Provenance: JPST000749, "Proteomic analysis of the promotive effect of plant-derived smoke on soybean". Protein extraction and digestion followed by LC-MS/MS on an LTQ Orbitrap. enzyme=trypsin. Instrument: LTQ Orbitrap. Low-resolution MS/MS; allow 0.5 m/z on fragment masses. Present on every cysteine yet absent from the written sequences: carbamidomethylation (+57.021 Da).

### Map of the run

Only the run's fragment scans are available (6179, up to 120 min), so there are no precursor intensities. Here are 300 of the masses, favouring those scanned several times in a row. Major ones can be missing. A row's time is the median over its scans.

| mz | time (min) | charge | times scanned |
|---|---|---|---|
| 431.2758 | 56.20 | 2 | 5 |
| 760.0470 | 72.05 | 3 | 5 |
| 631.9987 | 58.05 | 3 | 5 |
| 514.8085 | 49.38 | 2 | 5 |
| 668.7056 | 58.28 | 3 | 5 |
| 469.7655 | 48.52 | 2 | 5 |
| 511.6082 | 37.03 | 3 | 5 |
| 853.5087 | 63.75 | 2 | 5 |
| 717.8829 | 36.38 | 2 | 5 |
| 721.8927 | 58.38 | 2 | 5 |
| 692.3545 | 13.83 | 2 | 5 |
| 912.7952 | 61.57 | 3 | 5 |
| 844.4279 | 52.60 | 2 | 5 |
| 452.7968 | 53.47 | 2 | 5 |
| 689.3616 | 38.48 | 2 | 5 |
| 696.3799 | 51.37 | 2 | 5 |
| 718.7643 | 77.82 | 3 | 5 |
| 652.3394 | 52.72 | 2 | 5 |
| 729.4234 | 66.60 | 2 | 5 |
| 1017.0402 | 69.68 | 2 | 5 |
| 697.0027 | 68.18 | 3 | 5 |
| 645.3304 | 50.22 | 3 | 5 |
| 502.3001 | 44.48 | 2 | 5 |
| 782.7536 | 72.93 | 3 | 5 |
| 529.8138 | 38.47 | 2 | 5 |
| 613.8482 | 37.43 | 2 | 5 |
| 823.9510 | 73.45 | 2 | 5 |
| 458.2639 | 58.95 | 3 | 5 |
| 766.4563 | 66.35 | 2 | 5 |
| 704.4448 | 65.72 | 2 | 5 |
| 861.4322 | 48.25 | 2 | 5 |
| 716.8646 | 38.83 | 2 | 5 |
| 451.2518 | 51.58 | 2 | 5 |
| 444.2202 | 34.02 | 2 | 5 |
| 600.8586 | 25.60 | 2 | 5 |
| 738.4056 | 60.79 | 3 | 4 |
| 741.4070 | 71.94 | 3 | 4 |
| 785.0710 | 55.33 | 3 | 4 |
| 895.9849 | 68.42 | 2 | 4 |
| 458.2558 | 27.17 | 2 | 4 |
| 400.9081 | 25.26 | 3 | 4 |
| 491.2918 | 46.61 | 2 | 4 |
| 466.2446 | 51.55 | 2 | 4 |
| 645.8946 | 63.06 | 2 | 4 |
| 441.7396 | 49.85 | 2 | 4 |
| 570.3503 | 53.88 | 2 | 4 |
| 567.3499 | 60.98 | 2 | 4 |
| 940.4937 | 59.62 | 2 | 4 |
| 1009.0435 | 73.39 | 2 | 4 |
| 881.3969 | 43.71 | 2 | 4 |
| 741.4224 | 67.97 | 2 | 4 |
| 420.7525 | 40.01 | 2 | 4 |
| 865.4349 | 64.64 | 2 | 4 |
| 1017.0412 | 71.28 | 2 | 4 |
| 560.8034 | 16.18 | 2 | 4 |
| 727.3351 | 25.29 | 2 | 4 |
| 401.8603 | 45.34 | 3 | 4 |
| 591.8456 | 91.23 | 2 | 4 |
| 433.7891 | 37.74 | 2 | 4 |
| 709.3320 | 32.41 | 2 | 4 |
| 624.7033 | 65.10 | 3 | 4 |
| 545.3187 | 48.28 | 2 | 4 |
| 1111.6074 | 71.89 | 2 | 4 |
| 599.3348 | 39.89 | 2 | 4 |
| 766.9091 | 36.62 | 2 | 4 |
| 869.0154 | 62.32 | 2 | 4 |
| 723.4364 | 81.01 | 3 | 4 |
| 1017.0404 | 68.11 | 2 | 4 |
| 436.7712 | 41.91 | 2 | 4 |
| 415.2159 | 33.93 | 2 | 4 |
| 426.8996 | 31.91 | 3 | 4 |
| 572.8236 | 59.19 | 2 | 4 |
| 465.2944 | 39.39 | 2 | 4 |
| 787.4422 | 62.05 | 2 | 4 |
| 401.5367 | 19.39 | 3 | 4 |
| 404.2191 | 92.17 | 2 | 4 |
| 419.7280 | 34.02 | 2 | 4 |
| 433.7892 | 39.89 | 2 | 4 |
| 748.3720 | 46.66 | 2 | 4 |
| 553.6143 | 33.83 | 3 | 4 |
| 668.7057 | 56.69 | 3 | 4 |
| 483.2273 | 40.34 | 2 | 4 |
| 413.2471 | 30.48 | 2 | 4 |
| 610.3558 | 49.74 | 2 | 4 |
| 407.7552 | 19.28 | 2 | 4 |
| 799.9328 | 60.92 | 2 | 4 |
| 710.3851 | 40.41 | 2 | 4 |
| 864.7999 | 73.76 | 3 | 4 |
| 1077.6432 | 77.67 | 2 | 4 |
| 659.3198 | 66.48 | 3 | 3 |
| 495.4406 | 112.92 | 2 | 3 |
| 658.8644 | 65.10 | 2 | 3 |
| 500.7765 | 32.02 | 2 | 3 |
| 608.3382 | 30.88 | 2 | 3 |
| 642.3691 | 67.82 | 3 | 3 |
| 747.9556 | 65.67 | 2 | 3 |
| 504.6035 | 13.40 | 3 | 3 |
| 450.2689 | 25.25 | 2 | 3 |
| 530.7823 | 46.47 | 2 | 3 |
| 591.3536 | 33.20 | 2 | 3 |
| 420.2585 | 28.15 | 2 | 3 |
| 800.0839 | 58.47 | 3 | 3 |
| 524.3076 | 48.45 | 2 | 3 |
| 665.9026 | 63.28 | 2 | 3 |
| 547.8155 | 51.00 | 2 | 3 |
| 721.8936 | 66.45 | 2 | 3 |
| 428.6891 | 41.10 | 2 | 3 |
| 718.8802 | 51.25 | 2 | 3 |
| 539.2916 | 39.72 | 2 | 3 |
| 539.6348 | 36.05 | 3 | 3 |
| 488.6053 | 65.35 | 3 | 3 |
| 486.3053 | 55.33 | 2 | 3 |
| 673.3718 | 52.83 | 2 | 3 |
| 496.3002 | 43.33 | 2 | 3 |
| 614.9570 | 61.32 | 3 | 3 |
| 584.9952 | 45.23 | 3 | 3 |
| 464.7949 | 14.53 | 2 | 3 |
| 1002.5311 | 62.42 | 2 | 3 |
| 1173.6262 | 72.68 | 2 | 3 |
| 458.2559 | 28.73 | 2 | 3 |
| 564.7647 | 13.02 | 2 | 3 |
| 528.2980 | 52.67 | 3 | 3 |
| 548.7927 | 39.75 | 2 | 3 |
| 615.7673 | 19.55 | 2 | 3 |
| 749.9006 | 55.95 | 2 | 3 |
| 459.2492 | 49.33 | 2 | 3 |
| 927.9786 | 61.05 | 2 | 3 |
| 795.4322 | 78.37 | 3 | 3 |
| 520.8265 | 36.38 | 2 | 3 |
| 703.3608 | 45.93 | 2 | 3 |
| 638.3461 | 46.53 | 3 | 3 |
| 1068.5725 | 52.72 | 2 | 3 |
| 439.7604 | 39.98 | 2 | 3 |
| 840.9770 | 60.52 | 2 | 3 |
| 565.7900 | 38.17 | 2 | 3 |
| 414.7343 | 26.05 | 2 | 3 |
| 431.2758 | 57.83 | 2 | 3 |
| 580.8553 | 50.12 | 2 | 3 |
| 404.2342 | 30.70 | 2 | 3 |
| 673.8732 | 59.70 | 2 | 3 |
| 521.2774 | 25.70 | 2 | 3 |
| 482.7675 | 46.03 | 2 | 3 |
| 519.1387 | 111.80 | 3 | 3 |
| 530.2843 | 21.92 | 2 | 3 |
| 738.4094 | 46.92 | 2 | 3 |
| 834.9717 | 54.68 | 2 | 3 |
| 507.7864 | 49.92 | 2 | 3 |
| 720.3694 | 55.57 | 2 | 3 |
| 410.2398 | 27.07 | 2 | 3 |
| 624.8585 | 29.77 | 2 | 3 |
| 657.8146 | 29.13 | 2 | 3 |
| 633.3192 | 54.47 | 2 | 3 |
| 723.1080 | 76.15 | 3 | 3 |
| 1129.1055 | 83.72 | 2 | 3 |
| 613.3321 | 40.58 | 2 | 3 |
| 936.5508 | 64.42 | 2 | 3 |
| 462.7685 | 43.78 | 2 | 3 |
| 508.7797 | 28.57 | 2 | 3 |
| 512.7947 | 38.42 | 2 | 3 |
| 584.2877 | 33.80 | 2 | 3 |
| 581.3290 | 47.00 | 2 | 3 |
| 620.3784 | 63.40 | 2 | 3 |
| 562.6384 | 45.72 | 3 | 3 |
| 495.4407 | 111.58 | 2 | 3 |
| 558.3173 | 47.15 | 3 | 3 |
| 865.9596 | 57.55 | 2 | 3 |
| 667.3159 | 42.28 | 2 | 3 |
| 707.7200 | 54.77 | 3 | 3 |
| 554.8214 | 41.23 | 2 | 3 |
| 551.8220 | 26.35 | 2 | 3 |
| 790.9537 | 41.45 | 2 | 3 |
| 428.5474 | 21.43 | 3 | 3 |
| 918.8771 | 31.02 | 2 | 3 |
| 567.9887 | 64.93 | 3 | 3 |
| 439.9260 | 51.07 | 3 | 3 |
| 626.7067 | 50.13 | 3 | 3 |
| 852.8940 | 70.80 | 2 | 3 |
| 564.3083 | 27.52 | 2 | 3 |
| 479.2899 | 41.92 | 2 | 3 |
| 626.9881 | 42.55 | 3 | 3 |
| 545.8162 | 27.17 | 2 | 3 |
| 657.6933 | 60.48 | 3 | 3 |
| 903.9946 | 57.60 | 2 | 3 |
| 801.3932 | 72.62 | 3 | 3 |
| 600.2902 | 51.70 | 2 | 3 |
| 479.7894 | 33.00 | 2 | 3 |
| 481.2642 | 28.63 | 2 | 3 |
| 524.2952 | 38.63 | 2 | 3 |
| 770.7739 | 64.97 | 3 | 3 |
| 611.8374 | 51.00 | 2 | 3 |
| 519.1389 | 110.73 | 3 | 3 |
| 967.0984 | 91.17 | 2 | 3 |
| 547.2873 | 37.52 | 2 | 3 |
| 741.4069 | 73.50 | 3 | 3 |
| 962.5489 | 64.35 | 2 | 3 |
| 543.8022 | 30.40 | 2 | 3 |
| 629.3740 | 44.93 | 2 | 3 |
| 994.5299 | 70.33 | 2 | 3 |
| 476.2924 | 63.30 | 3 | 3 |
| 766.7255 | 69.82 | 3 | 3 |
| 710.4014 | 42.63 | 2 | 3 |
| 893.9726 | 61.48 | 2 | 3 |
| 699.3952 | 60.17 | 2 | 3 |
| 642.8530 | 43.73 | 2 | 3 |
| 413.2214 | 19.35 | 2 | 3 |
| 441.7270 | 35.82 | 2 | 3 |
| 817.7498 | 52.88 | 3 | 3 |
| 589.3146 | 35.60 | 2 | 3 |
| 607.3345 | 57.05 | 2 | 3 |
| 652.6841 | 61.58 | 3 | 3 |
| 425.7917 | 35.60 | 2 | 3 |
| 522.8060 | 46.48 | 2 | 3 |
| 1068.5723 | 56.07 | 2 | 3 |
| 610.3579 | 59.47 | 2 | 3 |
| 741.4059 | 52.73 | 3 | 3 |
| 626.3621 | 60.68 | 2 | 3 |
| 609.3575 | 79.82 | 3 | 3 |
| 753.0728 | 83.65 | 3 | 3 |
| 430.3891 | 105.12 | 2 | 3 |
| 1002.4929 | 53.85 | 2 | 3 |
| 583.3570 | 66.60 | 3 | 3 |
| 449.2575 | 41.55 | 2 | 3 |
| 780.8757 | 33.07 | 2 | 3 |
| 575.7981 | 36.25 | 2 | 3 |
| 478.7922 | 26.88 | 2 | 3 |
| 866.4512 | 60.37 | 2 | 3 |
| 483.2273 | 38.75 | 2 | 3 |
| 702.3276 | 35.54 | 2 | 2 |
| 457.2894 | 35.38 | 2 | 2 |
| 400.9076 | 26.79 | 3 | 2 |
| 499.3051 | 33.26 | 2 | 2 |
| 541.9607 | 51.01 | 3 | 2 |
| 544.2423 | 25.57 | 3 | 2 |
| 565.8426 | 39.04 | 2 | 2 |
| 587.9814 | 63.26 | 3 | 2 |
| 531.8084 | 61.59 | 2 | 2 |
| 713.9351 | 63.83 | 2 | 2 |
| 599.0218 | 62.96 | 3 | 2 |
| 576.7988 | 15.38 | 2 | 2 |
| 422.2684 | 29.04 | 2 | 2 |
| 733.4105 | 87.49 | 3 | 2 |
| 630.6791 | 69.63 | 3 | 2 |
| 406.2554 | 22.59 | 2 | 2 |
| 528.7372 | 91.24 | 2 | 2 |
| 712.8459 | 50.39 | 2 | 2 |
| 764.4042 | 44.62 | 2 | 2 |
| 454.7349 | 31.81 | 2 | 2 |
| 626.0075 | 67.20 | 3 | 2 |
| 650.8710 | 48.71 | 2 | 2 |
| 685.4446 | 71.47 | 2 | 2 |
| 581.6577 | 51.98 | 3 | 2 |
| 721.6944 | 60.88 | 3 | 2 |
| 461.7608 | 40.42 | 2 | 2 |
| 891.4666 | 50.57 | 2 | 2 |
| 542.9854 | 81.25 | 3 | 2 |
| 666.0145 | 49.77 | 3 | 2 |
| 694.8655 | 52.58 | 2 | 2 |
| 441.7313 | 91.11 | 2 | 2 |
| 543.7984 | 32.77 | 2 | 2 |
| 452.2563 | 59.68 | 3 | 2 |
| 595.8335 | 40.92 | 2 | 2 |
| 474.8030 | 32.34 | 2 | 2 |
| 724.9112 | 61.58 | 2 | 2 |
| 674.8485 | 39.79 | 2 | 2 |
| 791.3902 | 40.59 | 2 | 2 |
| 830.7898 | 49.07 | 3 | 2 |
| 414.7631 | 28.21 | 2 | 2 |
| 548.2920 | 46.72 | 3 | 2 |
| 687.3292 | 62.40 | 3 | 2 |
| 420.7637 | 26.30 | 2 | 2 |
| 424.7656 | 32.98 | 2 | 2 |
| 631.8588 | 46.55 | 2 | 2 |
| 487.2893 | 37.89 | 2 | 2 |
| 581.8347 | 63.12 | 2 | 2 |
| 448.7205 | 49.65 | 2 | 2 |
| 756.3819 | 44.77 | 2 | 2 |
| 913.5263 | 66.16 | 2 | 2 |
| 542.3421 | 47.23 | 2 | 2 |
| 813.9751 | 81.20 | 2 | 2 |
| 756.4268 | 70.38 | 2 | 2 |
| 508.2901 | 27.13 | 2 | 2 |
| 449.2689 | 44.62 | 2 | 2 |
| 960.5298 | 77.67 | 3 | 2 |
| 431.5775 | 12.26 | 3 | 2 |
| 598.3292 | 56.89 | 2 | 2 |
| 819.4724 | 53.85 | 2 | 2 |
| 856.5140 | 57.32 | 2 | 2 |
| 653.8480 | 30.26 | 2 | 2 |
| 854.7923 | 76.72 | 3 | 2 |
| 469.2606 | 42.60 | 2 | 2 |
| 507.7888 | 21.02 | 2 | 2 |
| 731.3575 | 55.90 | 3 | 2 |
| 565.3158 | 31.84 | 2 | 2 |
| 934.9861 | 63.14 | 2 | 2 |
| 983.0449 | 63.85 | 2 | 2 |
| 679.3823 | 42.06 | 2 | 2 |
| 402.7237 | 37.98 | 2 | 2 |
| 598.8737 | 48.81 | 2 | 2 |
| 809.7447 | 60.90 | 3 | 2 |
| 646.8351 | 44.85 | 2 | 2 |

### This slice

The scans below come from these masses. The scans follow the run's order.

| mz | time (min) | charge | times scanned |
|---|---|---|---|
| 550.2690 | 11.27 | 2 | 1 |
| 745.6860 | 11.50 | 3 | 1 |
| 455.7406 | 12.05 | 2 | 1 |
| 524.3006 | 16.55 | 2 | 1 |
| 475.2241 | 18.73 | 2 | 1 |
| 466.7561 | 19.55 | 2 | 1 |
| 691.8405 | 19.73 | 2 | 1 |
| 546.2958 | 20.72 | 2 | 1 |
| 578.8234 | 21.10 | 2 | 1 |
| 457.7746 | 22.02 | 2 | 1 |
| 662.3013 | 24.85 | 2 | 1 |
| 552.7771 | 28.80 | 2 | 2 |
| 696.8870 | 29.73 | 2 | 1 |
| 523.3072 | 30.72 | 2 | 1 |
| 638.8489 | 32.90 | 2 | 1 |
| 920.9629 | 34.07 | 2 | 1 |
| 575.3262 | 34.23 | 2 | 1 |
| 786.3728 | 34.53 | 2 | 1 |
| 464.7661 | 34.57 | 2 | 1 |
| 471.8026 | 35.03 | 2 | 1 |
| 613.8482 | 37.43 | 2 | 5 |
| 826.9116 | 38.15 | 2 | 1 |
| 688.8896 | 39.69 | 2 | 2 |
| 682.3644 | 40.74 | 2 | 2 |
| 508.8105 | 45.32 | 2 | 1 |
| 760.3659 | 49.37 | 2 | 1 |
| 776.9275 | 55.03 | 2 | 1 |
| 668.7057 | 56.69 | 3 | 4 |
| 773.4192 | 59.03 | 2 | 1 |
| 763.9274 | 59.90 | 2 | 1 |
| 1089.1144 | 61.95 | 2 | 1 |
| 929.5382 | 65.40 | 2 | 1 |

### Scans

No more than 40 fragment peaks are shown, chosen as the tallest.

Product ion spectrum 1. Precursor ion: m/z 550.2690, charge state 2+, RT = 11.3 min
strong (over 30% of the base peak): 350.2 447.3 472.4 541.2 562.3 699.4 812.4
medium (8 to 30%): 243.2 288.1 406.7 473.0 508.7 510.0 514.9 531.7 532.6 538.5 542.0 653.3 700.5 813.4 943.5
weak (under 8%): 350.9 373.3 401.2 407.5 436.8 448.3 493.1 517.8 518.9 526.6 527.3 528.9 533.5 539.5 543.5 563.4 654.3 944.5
Fragment assignments: 288.1 = b3; 350.2 = y6 2+; 401.2 = b4; 406.7 = y7 2+; 447.3 = y4; 448.3 = y4 isotope; 472.4 = y8 2+; 541.2 = precursor-H2O 2+; 562.3 = y5; 563.4 = y5 isotope; 653.3 = b6; 654.3 = b6 isotope; 699.4 = y6; 700.5 = y6 isotope; 812.4 = y7; 813.4 = y7 isotope; 943.5 = y8; 944.5 = y8 isotope
First choice: GVMIHDGQSR - 0.99

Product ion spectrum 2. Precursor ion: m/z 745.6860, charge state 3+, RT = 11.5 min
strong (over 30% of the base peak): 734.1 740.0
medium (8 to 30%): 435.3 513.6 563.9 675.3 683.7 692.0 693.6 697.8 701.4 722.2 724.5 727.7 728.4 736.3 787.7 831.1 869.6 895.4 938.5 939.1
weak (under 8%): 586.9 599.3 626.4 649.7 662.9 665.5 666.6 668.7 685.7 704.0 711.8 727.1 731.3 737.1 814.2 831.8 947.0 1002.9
Fragment assignments: 435.3 = y9 2+; 513.6 = y10 2+; 563.9 = y11 2+; 599.3 = y12 2+; 683.7 = b14 2+; 693.6 = y14 2+; 697.8 = y21 3+; 731.3 = b8-H2O; 740.0 = precursor-H2O 3+; 787.7 = y16 2+; 831.1 = y17 2+; 869.6 = y9; 895.4 = y18 2+; 947.0 = b20 2+
First choice: GSSQSQSSTSTATRPGPAGM[Oxidation]APR - 0.90 / GSSQSQSSTSTATRP[Oxidation]GPAGMAPR - 0.05

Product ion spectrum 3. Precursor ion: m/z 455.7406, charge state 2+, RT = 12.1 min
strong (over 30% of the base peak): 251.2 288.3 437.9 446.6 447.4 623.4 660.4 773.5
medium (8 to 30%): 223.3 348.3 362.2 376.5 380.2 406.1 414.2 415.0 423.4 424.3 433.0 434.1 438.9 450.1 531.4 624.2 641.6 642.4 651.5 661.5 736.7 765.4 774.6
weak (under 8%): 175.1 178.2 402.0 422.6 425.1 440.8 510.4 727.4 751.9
Fragment assignments: 175.1 = y1; 223.3 = a2; 251.2 = b2; 288.3 = y2; 362.2 = b3-H2O; 380.2 = b3; 446.6 = precursor-H2O 2+; 531.4 = y4; 623.4 = b5; 624.2 = b5 isotope; 660.4 = y5; 661.5 = y5 isotope; 773.5 = y6
First choice: HLEENLR - 0.85

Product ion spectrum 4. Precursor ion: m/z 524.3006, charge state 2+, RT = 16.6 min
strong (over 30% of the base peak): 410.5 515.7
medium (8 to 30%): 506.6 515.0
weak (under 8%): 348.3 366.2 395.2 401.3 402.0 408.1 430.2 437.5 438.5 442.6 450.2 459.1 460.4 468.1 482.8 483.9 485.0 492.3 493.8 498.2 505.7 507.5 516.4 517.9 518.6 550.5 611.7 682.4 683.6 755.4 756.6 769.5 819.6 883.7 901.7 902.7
Fragment assignments: 348.3 = b3-H2O; 366.2 = b3; 410.5 = y7 2+; 437.5 = b4; 498.2 = y4; 515.7 = precursor-H2O 2+; 550.5 = b5; 682.4 = y6; 819.6 = y7; 901.7 = b8
First choice: IDHALHTIK - 0.99

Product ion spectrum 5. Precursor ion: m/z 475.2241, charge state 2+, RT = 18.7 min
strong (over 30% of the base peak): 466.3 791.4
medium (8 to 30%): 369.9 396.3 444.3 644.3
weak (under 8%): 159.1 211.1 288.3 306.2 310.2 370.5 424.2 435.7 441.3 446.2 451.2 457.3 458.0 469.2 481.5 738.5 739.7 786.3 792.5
Fragment assignments: 159.1 = b2; 288.3 = b3-H2O; 306.2 = b3; 310.2 = y2; 396.3 = y6 2+; 424.2 = y3; 441.3 = a4; 451.2 = b4-H2O; 466.3 = precursor-H2O 2+; 469.2 = b4; 481.5 = y4; 644.3 = y5; 786.3 = b7-NH3; 791.4 = y6; 792.5 = y6 isotope
First choice: GTFYGNYK - 0.99

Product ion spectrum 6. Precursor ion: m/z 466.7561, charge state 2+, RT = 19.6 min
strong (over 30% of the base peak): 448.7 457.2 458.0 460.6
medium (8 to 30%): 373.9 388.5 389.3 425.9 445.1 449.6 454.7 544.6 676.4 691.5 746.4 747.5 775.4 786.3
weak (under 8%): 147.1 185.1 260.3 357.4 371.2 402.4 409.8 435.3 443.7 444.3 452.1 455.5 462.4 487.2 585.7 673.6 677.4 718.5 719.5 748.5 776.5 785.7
Fragment assignments: 147.1 = y1; 185.1 = b2; 260.3 = y2; 389.3 = y3; 457.2 = b5; 458.0 = precursor-H2O 2+; 544.6 = b6; 691.5 = y6; 786.3 = b8
First choice: IAGNTSELK - 0.98

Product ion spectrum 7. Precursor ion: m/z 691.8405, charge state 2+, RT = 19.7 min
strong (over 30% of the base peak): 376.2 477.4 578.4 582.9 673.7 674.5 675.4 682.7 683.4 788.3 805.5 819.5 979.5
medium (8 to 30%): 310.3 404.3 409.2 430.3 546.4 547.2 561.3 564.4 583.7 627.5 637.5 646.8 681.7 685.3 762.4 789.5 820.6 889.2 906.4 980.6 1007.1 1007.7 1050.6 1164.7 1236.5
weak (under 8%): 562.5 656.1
Fragment assignments: 376.2 = y3; 404.3 = b4; 477.4 = y4; 546.4 = b5-H2O; 561.3 = y5-NH3; 564.4 = b5; 578.4 = y5; 582.9 = y11 2+; 674.5 = b7-H2O or y6-NH3; 682.7 = precursor-H2O 2+; 762.4 = y7; 805.5 = b8; 819.5 = y8; 820.6 = y8 isotope; 906.4 = b9; 979.5 = y9; 980.6 = y9 isotope; 1007.7 = b10; 1050.6 = y10; 1164.7 = y11; 1236.5 = b12
First choice: FANACGAITTTQK - 0.99

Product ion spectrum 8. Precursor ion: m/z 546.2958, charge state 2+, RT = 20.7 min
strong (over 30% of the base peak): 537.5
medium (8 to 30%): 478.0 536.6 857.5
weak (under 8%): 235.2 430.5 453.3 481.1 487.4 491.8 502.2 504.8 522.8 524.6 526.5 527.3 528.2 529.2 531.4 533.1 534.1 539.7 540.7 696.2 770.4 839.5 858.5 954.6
Fragment assignments: 235.2 = b2; 478.0 = y9 2+; 537.5 = precursor-H2O 2+; 839.5 = y8-H2O; 857.5 = y8; 858.5 = y8 isotope; 954.6 = y9
First choice: HPSINLPADK - 0.90

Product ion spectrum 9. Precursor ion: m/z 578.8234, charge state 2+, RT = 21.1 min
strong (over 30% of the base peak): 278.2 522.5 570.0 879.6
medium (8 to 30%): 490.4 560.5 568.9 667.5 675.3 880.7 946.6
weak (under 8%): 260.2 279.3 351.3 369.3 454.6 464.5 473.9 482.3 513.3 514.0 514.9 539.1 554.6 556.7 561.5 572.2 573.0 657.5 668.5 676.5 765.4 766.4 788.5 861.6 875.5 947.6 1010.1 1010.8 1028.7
Fragment assignments: 260.2 = y2-H2O; 278.2 = y2; 351.3 = b4-H2O; 369.3 = b4; 473.9 = y9 2+; 482.3 = b5; 490.4 = y4; 522.5 = y10 2+; 570.0 = precursor-H2O 2+; 657.5 = y6-H2O; 667.5 = b7; 668.5 = b7 isotope; 675.3 = y6; 676.5 = y6 isotope; 788.5 = y7; 861.6 = b9-H2O; 875.5 = y8; 879.6 = b9; 880.7 = b9 isotope; 946.6 = y9; 947.6 = y9 isotope
First choice: IPASLGKPDMK - 0.99

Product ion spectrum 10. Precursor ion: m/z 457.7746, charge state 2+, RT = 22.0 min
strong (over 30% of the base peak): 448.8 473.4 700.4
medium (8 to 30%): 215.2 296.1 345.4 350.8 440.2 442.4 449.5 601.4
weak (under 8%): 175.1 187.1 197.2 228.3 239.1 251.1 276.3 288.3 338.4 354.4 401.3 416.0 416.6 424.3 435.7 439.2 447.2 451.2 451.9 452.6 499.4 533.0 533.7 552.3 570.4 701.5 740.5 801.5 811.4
Fragment assignments: 175.1 = y1; 187.1 = a2; 197.2 = b2-H2O; 215.2 = b2; 288.3 = y2; 296.1 = b3-H2O; 345.4 = y3; 350.8 = y7 2+; 424.3 = b4-H2O; 442.4 = b4; 448.8 = precursor-H2O 2+; 473.4 = y5; 499.4 = b5; 552.3 = b6-H2O; 570.4 = b6; 601.4 = y6; 700.4 = y7; 701.5 = y7 isotope; 740.5 = b8; 801.5 = y8
First choice: LTVQGAGLR - 0.99

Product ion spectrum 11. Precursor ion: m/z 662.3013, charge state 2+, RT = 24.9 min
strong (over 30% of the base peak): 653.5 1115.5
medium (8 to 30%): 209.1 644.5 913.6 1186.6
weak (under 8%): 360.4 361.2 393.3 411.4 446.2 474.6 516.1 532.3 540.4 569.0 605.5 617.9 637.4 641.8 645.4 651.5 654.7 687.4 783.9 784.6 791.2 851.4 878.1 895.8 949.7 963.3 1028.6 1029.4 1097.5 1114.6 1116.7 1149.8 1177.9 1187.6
Fragment assignments: 209.1 = b2; 411.4 = b4; 540.4 = b5; 637.4 = y5; 653.5 = precursor-H2O 2+; 784.6 = y6; 913.6 = y7; 1028.6 = y8; 1097.5 = y9-H2O; 1115.5 = y9; 1116.7 = y9 isotope; 1186.6 = y10; 1187.6 = y10 isotope
First choice: HASDEFYLGER - 0.99

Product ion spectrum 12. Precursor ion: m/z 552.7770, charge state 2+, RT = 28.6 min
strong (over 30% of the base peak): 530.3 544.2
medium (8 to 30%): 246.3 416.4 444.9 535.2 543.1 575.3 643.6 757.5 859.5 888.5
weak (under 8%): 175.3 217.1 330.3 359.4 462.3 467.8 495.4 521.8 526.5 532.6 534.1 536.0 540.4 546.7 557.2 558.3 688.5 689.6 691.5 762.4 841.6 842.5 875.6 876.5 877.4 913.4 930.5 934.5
Fragment assignments: 175.3 = y1; 217.1 = b2; 246.3 = y2; 330.3 = b3-H2O; 416.4 = y4; 444.9 = y8 2+; 462.3 = b4; 530.3 = y5; 544.2 = precursor-H2O 2+; 557.2 = b5-H2O; 558.3 = b5-NH3; 575.3 = b5; 643.6 = y6; 757.5 = y7; 842.5 = b8-NH3; 859.5 = b8; 888.5 = y8; 913.4 = b9-NH3; 930.5 = b9
First choice: DTMNINGLAR - 0.98

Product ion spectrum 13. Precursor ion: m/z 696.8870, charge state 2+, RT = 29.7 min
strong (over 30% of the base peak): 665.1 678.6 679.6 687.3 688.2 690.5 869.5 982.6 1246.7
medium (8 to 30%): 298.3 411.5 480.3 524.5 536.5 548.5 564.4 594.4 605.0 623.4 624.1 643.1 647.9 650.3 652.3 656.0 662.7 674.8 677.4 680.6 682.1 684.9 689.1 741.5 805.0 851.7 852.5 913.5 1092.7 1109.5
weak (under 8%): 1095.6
Fragment assignments: 298.3 = b3; 480.3 = y4; 524.5 = b5; 548.5 = y9 2+; 594.4 = y5; 605.0 = y10 2+; 624.1 = b11 2+; 652.3 = b6; 688.2 = precursor-H2O 2+; 741.5 = y6; 869.5 = y7; 913.5 = b8; 982.6 = y8; 1095.6 = y9; 1109.5 = b10; 1246.7 = b11
First choice: SPLLLQM[Oxidation]NPVHK - 0.99

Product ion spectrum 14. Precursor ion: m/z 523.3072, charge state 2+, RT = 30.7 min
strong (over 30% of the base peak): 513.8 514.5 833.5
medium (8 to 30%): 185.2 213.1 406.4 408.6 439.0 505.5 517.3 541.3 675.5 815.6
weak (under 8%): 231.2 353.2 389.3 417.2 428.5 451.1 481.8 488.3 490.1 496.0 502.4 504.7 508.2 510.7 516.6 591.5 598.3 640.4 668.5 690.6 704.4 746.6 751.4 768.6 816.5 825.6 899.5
Fragment assignments: 185.2 = a2; 213.1 = b2; 353.2 = b4-H2O; 389.3 = y3-NH3; 406.4 = y3; 417.2 = y8 2+; 488.3 = y4-NH3; 505.5 = y4; 514.5 = precursor-H2O 2+; 541.3 = b6; 640.4 = b7; 675.5 = y6; 746.6 = y7; 751.4 = b8-NH3; 768.6 = b8; 815.6 = y8-H2O; 833.5 = y8; 899.5 = b9
First choice: LVSAGIVQMK - 0.99

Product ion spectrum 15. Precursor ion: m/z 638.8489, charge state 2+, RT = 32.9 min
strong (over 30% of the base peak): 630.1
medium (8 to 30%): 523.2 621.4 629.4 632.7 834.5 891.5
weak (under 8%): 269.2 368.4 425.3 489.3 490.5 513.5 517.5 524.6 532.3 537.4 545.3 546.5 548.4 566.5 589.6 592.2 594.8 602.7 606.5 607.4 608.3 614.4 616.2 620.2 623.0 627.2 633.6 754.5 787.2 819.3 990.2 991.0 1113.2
Fragment assignments: 269.2 = b3-H2O; 368.4 = b4-H2O; 425.3 = b5-H2O; 523.2 = y4; 546.5 = y10 2+; 607.4 = y5-NH3; 630.1 = precursor-H2O 2+; 754.5 = b8; 834.5 = y7; 891.5 = y8
First choice: GQTVGPLTFQTK - 0.90

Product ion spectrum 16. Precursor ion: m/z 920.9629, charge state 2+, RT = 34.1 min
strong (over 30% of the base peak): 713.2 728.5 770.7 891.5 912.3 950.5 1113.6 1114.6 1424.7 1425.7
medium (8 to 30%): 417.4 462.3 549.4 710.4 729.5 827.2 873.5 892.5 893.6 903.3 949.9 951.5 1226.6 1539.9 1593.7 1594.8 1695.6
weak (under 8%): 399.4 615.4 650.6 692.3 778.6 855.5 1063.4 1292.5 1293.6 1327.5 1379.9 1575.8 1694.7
Fragment assignments: 399.4 = b4-H2O; 417.4 = b4; 462.3 = y4; 549.4 = y5; 615.4 = b6; 650.6 = y6; 710.4 = b7-H2O; 713.2 = y13 2+; 728.5 = b7; 729.5 = b7 isotope; 770.7 = y14 2+; 778.6 = y7; 827.2 = y15 2+; 873.5 = b8-H2O; 891.5 = b8; 892.5 = b8 isotope; 912.3 = precursor-H2O 2+; 950.5 = y9; 951.5 = y9 isotope; 1063.4 = b10; 1113.6 = y10; 1114.6 = y10 isotope; 1226.6 = y11; 1292.5 = b12; 1293.6 = b12 isotope; 1379.9 = b13; 1424.7 = y13; 1425.7 = y13 isotope; 1539.9 = y14; 1575.8 = b15-H2O; 1593.7 = b15; 1594.8 = b15 isotope; 1694.7 = b16
First choice: STLDPTLYGDQTSTITK - 0.99

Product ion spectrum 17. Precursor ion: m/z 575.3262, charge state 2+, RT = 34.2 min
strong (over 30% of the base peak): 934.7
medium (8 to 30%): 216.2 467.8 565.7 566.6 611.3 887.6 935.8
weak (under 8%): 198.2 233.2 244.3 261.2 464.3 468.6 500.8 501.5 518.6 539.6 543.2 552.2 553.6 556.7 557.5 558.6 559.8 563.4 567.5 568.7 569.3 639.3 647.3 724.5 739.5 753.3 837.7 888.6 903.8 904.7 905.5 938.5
Fragment assignments: 198.2 = b2-H2O; 216.2 = b2; 464.3 = y4; 467.8 = y8 2+; 539.6 = b5; 611.3 = y5; 724.5 = y6; 837.7 = y7; 887.6 = b8-NH3; 888.6 = b8-NH3 isotope; 904.7 = b8; 934.7 = y8; 935.8 = y8 isotope
First choice: SKPIIFSMAR - 0.45 / SKPLIFSMAR - 0.45 / SKPILFSMAR - 0.05

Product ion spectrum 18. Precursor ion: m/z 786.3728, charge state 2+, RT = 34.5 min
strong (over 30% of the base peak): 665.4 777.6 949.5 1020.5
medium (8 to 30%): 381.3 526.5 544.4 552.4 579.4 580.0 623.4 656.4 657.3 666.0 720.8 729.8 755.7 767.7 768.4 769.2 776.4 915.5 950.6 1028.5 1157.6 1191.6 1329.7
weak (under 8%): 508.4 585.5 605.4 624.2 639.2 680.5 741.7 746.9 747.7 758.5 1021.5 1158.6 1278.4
Fragment assignments: 381.3 = y3; 544.4 = y4; 552.4 = b5; 579.4 = y9 2+; 605.4 = b6-H2O; 623.4 = b6; 624.2 = b6 isotope; 656.4 = y11-H2O 2+; 657.3 = y5; 665.4 = y11 2+; 720.8 = y12-H2O 2+; 729.8 = y12 2+; 758.5 = a7; 768.4 = y6-H2O or b7-H2O; 777.6 = precursor-H2O 2+; 915.5 = b8; 949.5 = y7; 950.6 = y7 isotope; 1020.5 = y8; 1021.5 = y8 isotope; 1028.5 = b9; 1157.6 = y9; 1158.6 = y9 isotope; 1191.6 = b10; 1329.7 = y11
First choice: LEGDHAYEIYSFK - 0.99

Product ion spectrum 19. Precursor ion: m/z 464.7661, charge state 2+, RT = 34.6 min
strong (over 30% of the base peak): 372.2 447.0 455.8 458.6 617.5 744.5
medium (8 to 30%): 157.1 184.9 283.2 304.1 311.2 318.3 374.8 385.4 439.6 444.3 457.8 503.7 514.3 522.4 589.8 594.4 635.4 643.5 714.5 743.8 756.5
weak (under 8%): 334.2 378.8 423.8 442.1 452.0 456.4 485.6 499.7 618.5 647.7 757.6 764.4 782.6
Fragment assignments: no assignments
First choice: unknown

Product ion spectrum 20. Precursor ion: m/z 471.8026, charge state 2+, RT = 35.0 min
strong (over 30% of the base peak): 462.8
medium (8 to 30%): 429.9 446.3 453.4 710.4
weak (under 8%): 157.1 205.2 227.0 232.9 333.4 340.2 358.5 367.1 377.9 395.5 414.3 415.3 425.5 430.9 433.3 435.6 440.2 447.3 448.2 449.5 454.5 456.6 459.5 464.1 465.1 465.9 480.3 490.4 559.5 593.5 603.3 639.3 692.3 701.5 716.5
Fragment assignments: 453.4 = b4; 462.8 = precursor-H2O 2+; 490.4 = y4; 603.3 = y5; 716.5 = y6
First choice: LLILDLSR - 0.30 / LLILEVSR - 0.20

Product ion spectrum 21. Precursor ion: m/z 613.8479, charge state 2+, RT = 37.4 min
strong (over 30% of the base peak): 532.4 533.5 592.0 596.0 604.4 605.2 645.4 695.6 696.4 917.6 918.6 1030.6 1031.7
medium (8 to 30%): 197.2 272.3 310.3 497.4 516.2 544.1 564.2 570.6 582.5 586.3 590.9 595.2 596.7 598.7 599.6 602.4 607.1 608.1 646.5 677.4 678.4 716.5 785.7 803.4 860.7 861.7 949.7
Fragment assignments: 197.2 = b2; 272.3 = y2; 310.3 = b3; 532.4 = y4; 533.5 = y4 isotope; 582.5 = b7; 605.2 = precursor-H2O 2+; 645.4 = y5; 646.5 = y5 isotope; 695.6 = b8; 716.5 = y6; 803.4 = y7; 860.7 = y8; 861.7 = y8 isotope; 917.6 = y9; 1030.6 = y10; 1031.7 = y10 isotope
First choice: PVLGGSALPYPR - 0.99

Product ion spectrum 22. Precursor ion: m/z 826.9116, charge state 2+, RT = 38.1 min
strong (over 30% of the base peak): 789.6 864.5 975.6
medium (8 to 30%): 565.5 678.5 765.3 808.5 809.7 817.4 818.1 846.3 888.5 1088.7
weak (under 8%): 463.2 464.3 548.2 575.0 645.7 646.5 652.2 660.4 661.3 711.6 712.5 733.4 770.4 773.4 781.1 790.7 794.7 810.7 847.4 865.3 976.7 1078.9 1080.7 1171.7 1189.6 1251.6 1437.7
Fragment assignments: 464.3 = y4; 548.2 = b5-NH3; 565.5 = b5; 660.4 = b6-H2O; 678.5 = b6; 765.3 = b7; 789.6 = y7; 790.7 = y7 isotope; 818.1 = precursor-H2O 2+; 846.3 = b8-H2O; 864.5 = b8; 865.3 = b8 isotope; 888.5 = y8; 975.6 = y9; 976.7 = y9 isotope; 1088.7 = y10; 1171.7 = b11-H2O; 1189.6 = b11; 1251.6 = y11; 1437.7 = y13
First choice: SQADYISVPVEGPYK - 0.99

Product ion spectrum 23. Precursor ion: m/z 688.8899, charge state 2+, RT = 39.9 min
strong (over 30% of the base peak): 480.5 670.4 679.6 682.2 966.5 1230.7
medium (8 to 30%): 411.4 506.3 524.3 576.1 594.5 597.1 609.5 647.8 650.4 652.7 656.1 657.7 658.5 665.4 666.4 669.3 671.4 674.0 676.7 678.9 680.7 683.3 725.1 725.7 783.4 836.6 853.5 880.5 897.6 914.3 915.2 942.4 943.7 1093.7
Against scan 13, the neutral mass is about 15.99 Da lighter. Recurring here: scan 13's b5, y4 and y5. Shifted by that mass: that scan's b8 to 897.6, b10 to 1093.7, b11 to 1230.7, y7 to 853.5, y8 to 966.5.
Fragment assignments: 411.4 = b4; 480.5 = y4; 506.3 = b5-H2O; 524.3 = b5; 594.5 = y5; 597.1 = y10 2+; 679.6 = precursor-H2O 2+; 783.4 = b7; 853.5 = y7; 880.5 = b8-NH3; 897.6 = b8; 966.5 = y8; 1093.7 = b10; 1230.7 = b11
First choice: SPLLLQMNPVHK - 0.99

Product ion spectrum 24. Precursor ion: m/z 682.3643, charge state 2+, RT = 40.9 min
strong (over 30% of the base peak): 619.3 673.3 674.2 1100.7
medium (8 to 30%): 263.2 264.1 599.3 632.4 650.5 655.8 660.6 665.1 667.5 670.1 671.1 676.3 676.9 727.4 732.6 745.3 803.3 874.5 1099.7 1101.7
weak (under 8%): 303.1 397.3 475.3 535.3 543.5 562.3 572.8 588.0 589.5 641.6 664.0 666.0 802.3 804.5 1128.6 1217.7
Fragment assignments: 303.1 = y3; 475.3 = y5; 543.5 = b6-H2O; 562.3 = y6; 619.3 = y7; 632.4 = b7; 673.3 = precursor-H2O 2+; 727.4 = b8-H2O; 732.6 = y8; 745.3 = b8; 802.3 = b9; 803.3 = y9; 874.5 = y10; 1100.7 = b13-H2O; 1101.7 = b13-H2O isotope; 1217.7 = b14
First choice: VGSVFAALGSDGGVK - 0.99

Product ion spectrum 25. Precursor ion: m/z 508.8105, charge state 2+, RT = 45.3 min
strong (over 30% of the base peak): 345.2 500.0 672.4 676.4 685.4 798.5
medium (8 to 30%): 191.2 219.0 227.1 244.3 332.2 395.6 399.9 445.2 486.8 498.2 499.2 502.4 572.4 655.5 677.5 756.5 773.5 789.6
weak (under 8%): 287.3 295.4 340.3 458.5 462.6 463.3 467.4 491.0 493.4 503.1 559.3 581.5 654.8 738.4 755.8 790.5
Fragment assignments: 191.2 = a2; 219.0 = b2; 227.1 = y2-NH3; 244.3 = y2; 332.2 = b3; 345.2 = y3; 399.9 = y7 2+; 445.2 = b4; 500.0 = precursor-H2O 2+; 559.3 = b5; 572.4 = y5; 672.4 = b6; 685.4 = y6; 773.5 = b7; 798.5 = y7
First choice: AFLINLTPK - 0.99

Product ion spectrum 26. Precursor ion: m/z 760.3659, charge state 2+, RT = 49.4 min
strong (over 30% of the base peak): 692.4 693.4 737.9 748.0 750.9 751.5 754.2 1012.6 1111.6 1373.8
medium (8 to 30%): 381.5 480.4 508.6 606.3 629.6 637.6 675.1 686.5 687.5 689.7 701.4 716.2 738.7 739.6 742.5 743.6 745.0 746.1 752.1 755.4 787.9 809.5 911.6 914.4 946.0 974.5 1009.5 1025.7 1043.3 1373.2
Fragment assignments: 480.4 = a5; 606.3 = y5; 693.4 = y6; 750.9 = precursor-H2O 2+; 809.5 = b8-H2O; 911.6 = y8; 914.4 = b9; 1012.6 = y9; 1111.6 = y10; 1373.8 = b13
First choice: GFGFVTFASEQAMK - 0.99

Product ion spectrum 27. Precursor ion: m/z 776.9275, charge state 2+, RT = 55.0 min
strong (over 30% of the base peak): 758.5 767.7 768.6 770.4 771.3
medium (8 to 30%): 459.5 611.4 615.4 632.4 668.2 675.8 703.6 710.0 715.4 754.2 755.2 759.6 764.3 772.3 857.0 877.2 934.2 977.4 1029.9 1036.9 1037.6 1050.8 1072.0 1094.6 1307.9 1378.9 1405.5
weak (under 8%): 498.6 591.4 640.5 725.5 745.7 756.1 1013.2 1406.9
Fragment assignments: 459.5 = y4; 498.6 = y5-H2O; 615.4 = y6; 668.2 = y12 2+; 758.5 = b7-NH3; 759.6 = b7-NH3 isotope; 767.7 = precursor-H2O 2+; 1037.6 = b9; 1094.6 = b10; 1307.9 = b12; 1378.9 = b13
First choice: AFQTLLTYVGNVAR - 0.90

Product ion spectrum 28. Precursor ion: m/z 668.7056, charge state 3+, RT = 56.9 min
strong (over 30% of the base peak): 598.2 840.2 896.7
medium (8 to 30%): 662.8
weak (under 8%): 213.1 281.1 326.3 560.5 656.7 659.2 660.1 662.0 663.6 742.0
Fragment assignments: no assignments
First choice: none found

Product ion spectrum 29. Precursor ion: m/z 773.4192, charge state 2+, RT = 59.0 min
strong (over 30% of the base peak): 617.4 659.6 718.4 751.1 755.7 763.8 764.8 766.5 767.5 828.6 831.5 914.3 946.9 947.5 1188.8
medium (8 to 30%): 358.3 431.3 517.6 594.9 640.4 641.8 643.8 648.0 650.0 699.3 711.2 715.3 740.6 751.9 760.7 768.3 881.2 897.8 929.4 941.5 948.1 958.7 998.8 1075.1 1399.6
Fragment assignments: 358.3 = b3; 431.3 = y4; 594.9 = y10 2+; 617.4 = y5; 659.6 = y11 2+; 715.3 = b6; 718.4 = y6; 764.8 = precursor-H2O 2+; 828.6 = b7; 831.5 = y7; 929.4 = b8; 1188.8 = y10; 1399.6 = b12
First choice: LDEPFLLTWNGIK - 0.98

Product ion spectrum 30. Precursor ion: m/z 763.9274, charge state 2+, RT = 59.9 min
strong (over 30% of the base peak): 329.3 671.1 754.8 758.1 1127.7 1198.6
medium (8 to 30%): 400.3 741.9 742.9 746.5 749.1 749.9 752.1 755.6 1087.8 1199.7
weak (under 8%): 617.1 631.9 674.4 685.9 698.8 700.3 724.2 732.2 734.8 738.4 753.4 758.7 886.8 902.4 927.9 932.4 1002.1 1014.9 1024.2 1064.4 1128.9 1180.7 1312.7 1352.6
Fragment assignments: 329.3 = y3; 400.3 = y4; 671.1 = y12 2+; 754.8 = precursor-H2O 2+; 886.8 = b8; 1087.8 = y9; 1127.7 = b10; 1128.9 = b10 isotope; 1180.7 = b11-H2O; 1198.6 = b11; 1199.7 = b11 isotope; 1352.6 = b13
First choice: VSPGVWFLQLAPGR - 0.99

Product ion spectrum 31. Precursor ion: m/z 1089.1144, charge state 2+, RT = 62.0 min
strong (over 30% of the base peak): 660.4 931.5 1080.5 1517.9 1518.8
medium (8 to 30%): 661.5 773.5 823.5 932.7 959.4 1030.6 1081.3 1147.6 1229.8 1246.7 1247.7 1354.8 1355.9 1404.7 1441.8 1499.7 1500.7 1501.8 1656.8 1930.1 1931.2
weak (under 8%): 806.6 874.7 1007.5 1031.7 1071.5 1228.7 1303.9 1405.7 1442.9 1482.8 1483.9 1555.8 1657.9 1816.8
Fragment assignments: 660.4 = y6; 661.5 = y6 isotope; 773.5 = y7; 806.6 = b7-NH3; 823.5 = b7; 874.7 = y8; 931.5 = y9; 932.7 = y9 isotope; 959.4 = y18 2+; 1030.6 = y10; 1031.7 = y10 isotope; 1080.5 = precursor-H2O 2+; 1147.6 = b10; 1228.7 = b11-H2O; 1229.8 = b11-NH3; 1246.7 = b11; 1247.7 = b11 isotope; 1303.9 = b12; 1354.8 = y13; 1355.9 = y13 isotope; 1404.7 = b13; 1405.7 = b13 isotope; 1441.8 = y14; 1442.9 = y14 isotope; 1499.7 = b14-H2O; 1500.7 = b14-H2O isotope; 1517.9 = b14; 1518.8 = b14 isotope; 1555.8 = y15; 1656.8 = y16; 1657.9 = y16 isotope; 1816.8 = b17; 1930.1 = b18; 1931.2 = b18 isotope
First choice: FLFITNSPNIVGTIPTTITK - 0.99

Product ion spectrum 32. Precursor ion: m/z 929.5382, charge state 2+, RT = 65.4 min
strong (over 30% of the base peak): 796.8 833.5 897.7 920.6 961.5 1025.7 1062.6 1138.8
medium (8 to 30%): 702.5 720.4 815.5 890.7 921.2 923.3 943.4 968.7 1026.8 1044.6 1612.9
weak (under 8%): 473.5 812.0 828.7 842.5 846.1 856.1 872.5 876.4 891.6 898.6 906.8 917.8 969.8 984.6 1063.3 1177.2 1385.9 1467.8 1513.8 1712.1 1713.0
Fragment assignments: 473.5 = y5; 702.5 = b7-H2O; 720.4 = b7; 796.8 = y8; 815.5 = b8-H2O; 833.5 = b8; 872.5 = b9-H2O; 890.7 = b9; 891.6 = b9 isotope; 897.7 = y9; 898.6 = y9 isotope; 920.6 = precursor-H2O 2+; 943.4 = b10-H2O; 961.5 = b10; 968.7 = y10; 969.8 = y10 isotope; 1025.7 = y11; 1026.8 = y11 isotope; 1044.6 = b11-H2O; 1062.6 = b11; 1138.8 = y12; 1385.9 = b14; 1467.8 = y15; 1513.8 = b16; 1612.9 = b17; 1712.1 = b18; 1713.0 = b18 isotope
First choice: YAGVDTLLGATPLLGAVVK - 0.99

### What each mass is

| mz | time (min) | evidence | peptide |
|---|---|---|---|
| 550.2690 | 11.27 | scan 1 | GVMIHDGQSR |
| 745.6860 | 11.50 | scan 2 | GSSQSQSSTSTATRPGPAGM[Oxidation]APR (site uncertain) |
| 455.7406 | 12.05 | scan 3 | HLEENLR |
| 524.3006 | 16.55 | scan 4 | IDHALHTIK |
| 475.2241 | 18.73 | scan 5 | GTFYGNYK |
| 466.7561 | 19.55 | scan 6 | IAGNTSELK |
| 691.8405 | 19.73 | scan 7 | FANACGAITTTQK |
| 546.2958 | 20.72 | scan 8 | HPSINLPADK |
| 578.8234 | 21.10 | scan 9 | IPASLGKPDMK |
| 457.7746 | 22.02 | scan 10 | LTVQGAGLR |
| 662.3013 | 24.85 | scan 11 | HASDEFYLGER |
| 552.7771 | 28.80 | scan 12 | DTMNINGLAR |
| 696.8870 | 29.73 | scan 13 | SPLLLQM[Oxidation]NPVHK |
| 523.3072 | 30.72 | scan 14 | LVSAGIVQMK |
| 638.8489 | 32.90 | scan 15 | GQTVGPLTFQTK |
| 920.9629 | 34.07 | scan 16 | STLDPTLYGDQTSTITK |
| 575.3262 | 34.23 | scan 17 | SKPIIFSMAR (I or L uncertain) |
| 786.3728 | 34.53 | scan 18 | LEGDHAYEIYSFK |
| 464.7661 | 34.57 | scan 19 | not assigned |
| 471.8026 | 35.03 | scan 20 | LLILDLSR (only a guess) |
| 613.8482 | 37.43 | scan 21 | PVLGGSALPYPR |
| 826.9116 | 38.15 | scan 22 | SQADYISVPVEGPYK |
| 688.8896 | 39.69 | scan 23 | SPLLLQMNPVHK |
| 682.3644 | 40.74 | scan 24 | VGSVFAALGSDGGVK |
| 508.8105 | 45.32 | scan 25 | AFLINLTPK |
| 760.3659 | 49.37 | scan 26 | GFGFVTFASEQAMK |
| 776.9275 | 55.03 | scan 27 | AFQTLLTYVGNVAR |
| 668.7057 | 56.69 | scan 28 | not assigned |
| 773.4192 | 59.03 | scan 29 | LDEPFLLTWNGIK |
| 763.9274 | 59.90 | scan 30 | VSPGVWFLQLAPGR |
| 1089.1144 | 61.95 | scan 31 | FLFITNSPNIVGTIPTTITK |
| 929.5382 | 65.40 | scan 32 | YAGVDTLLGATPLLGAVVK |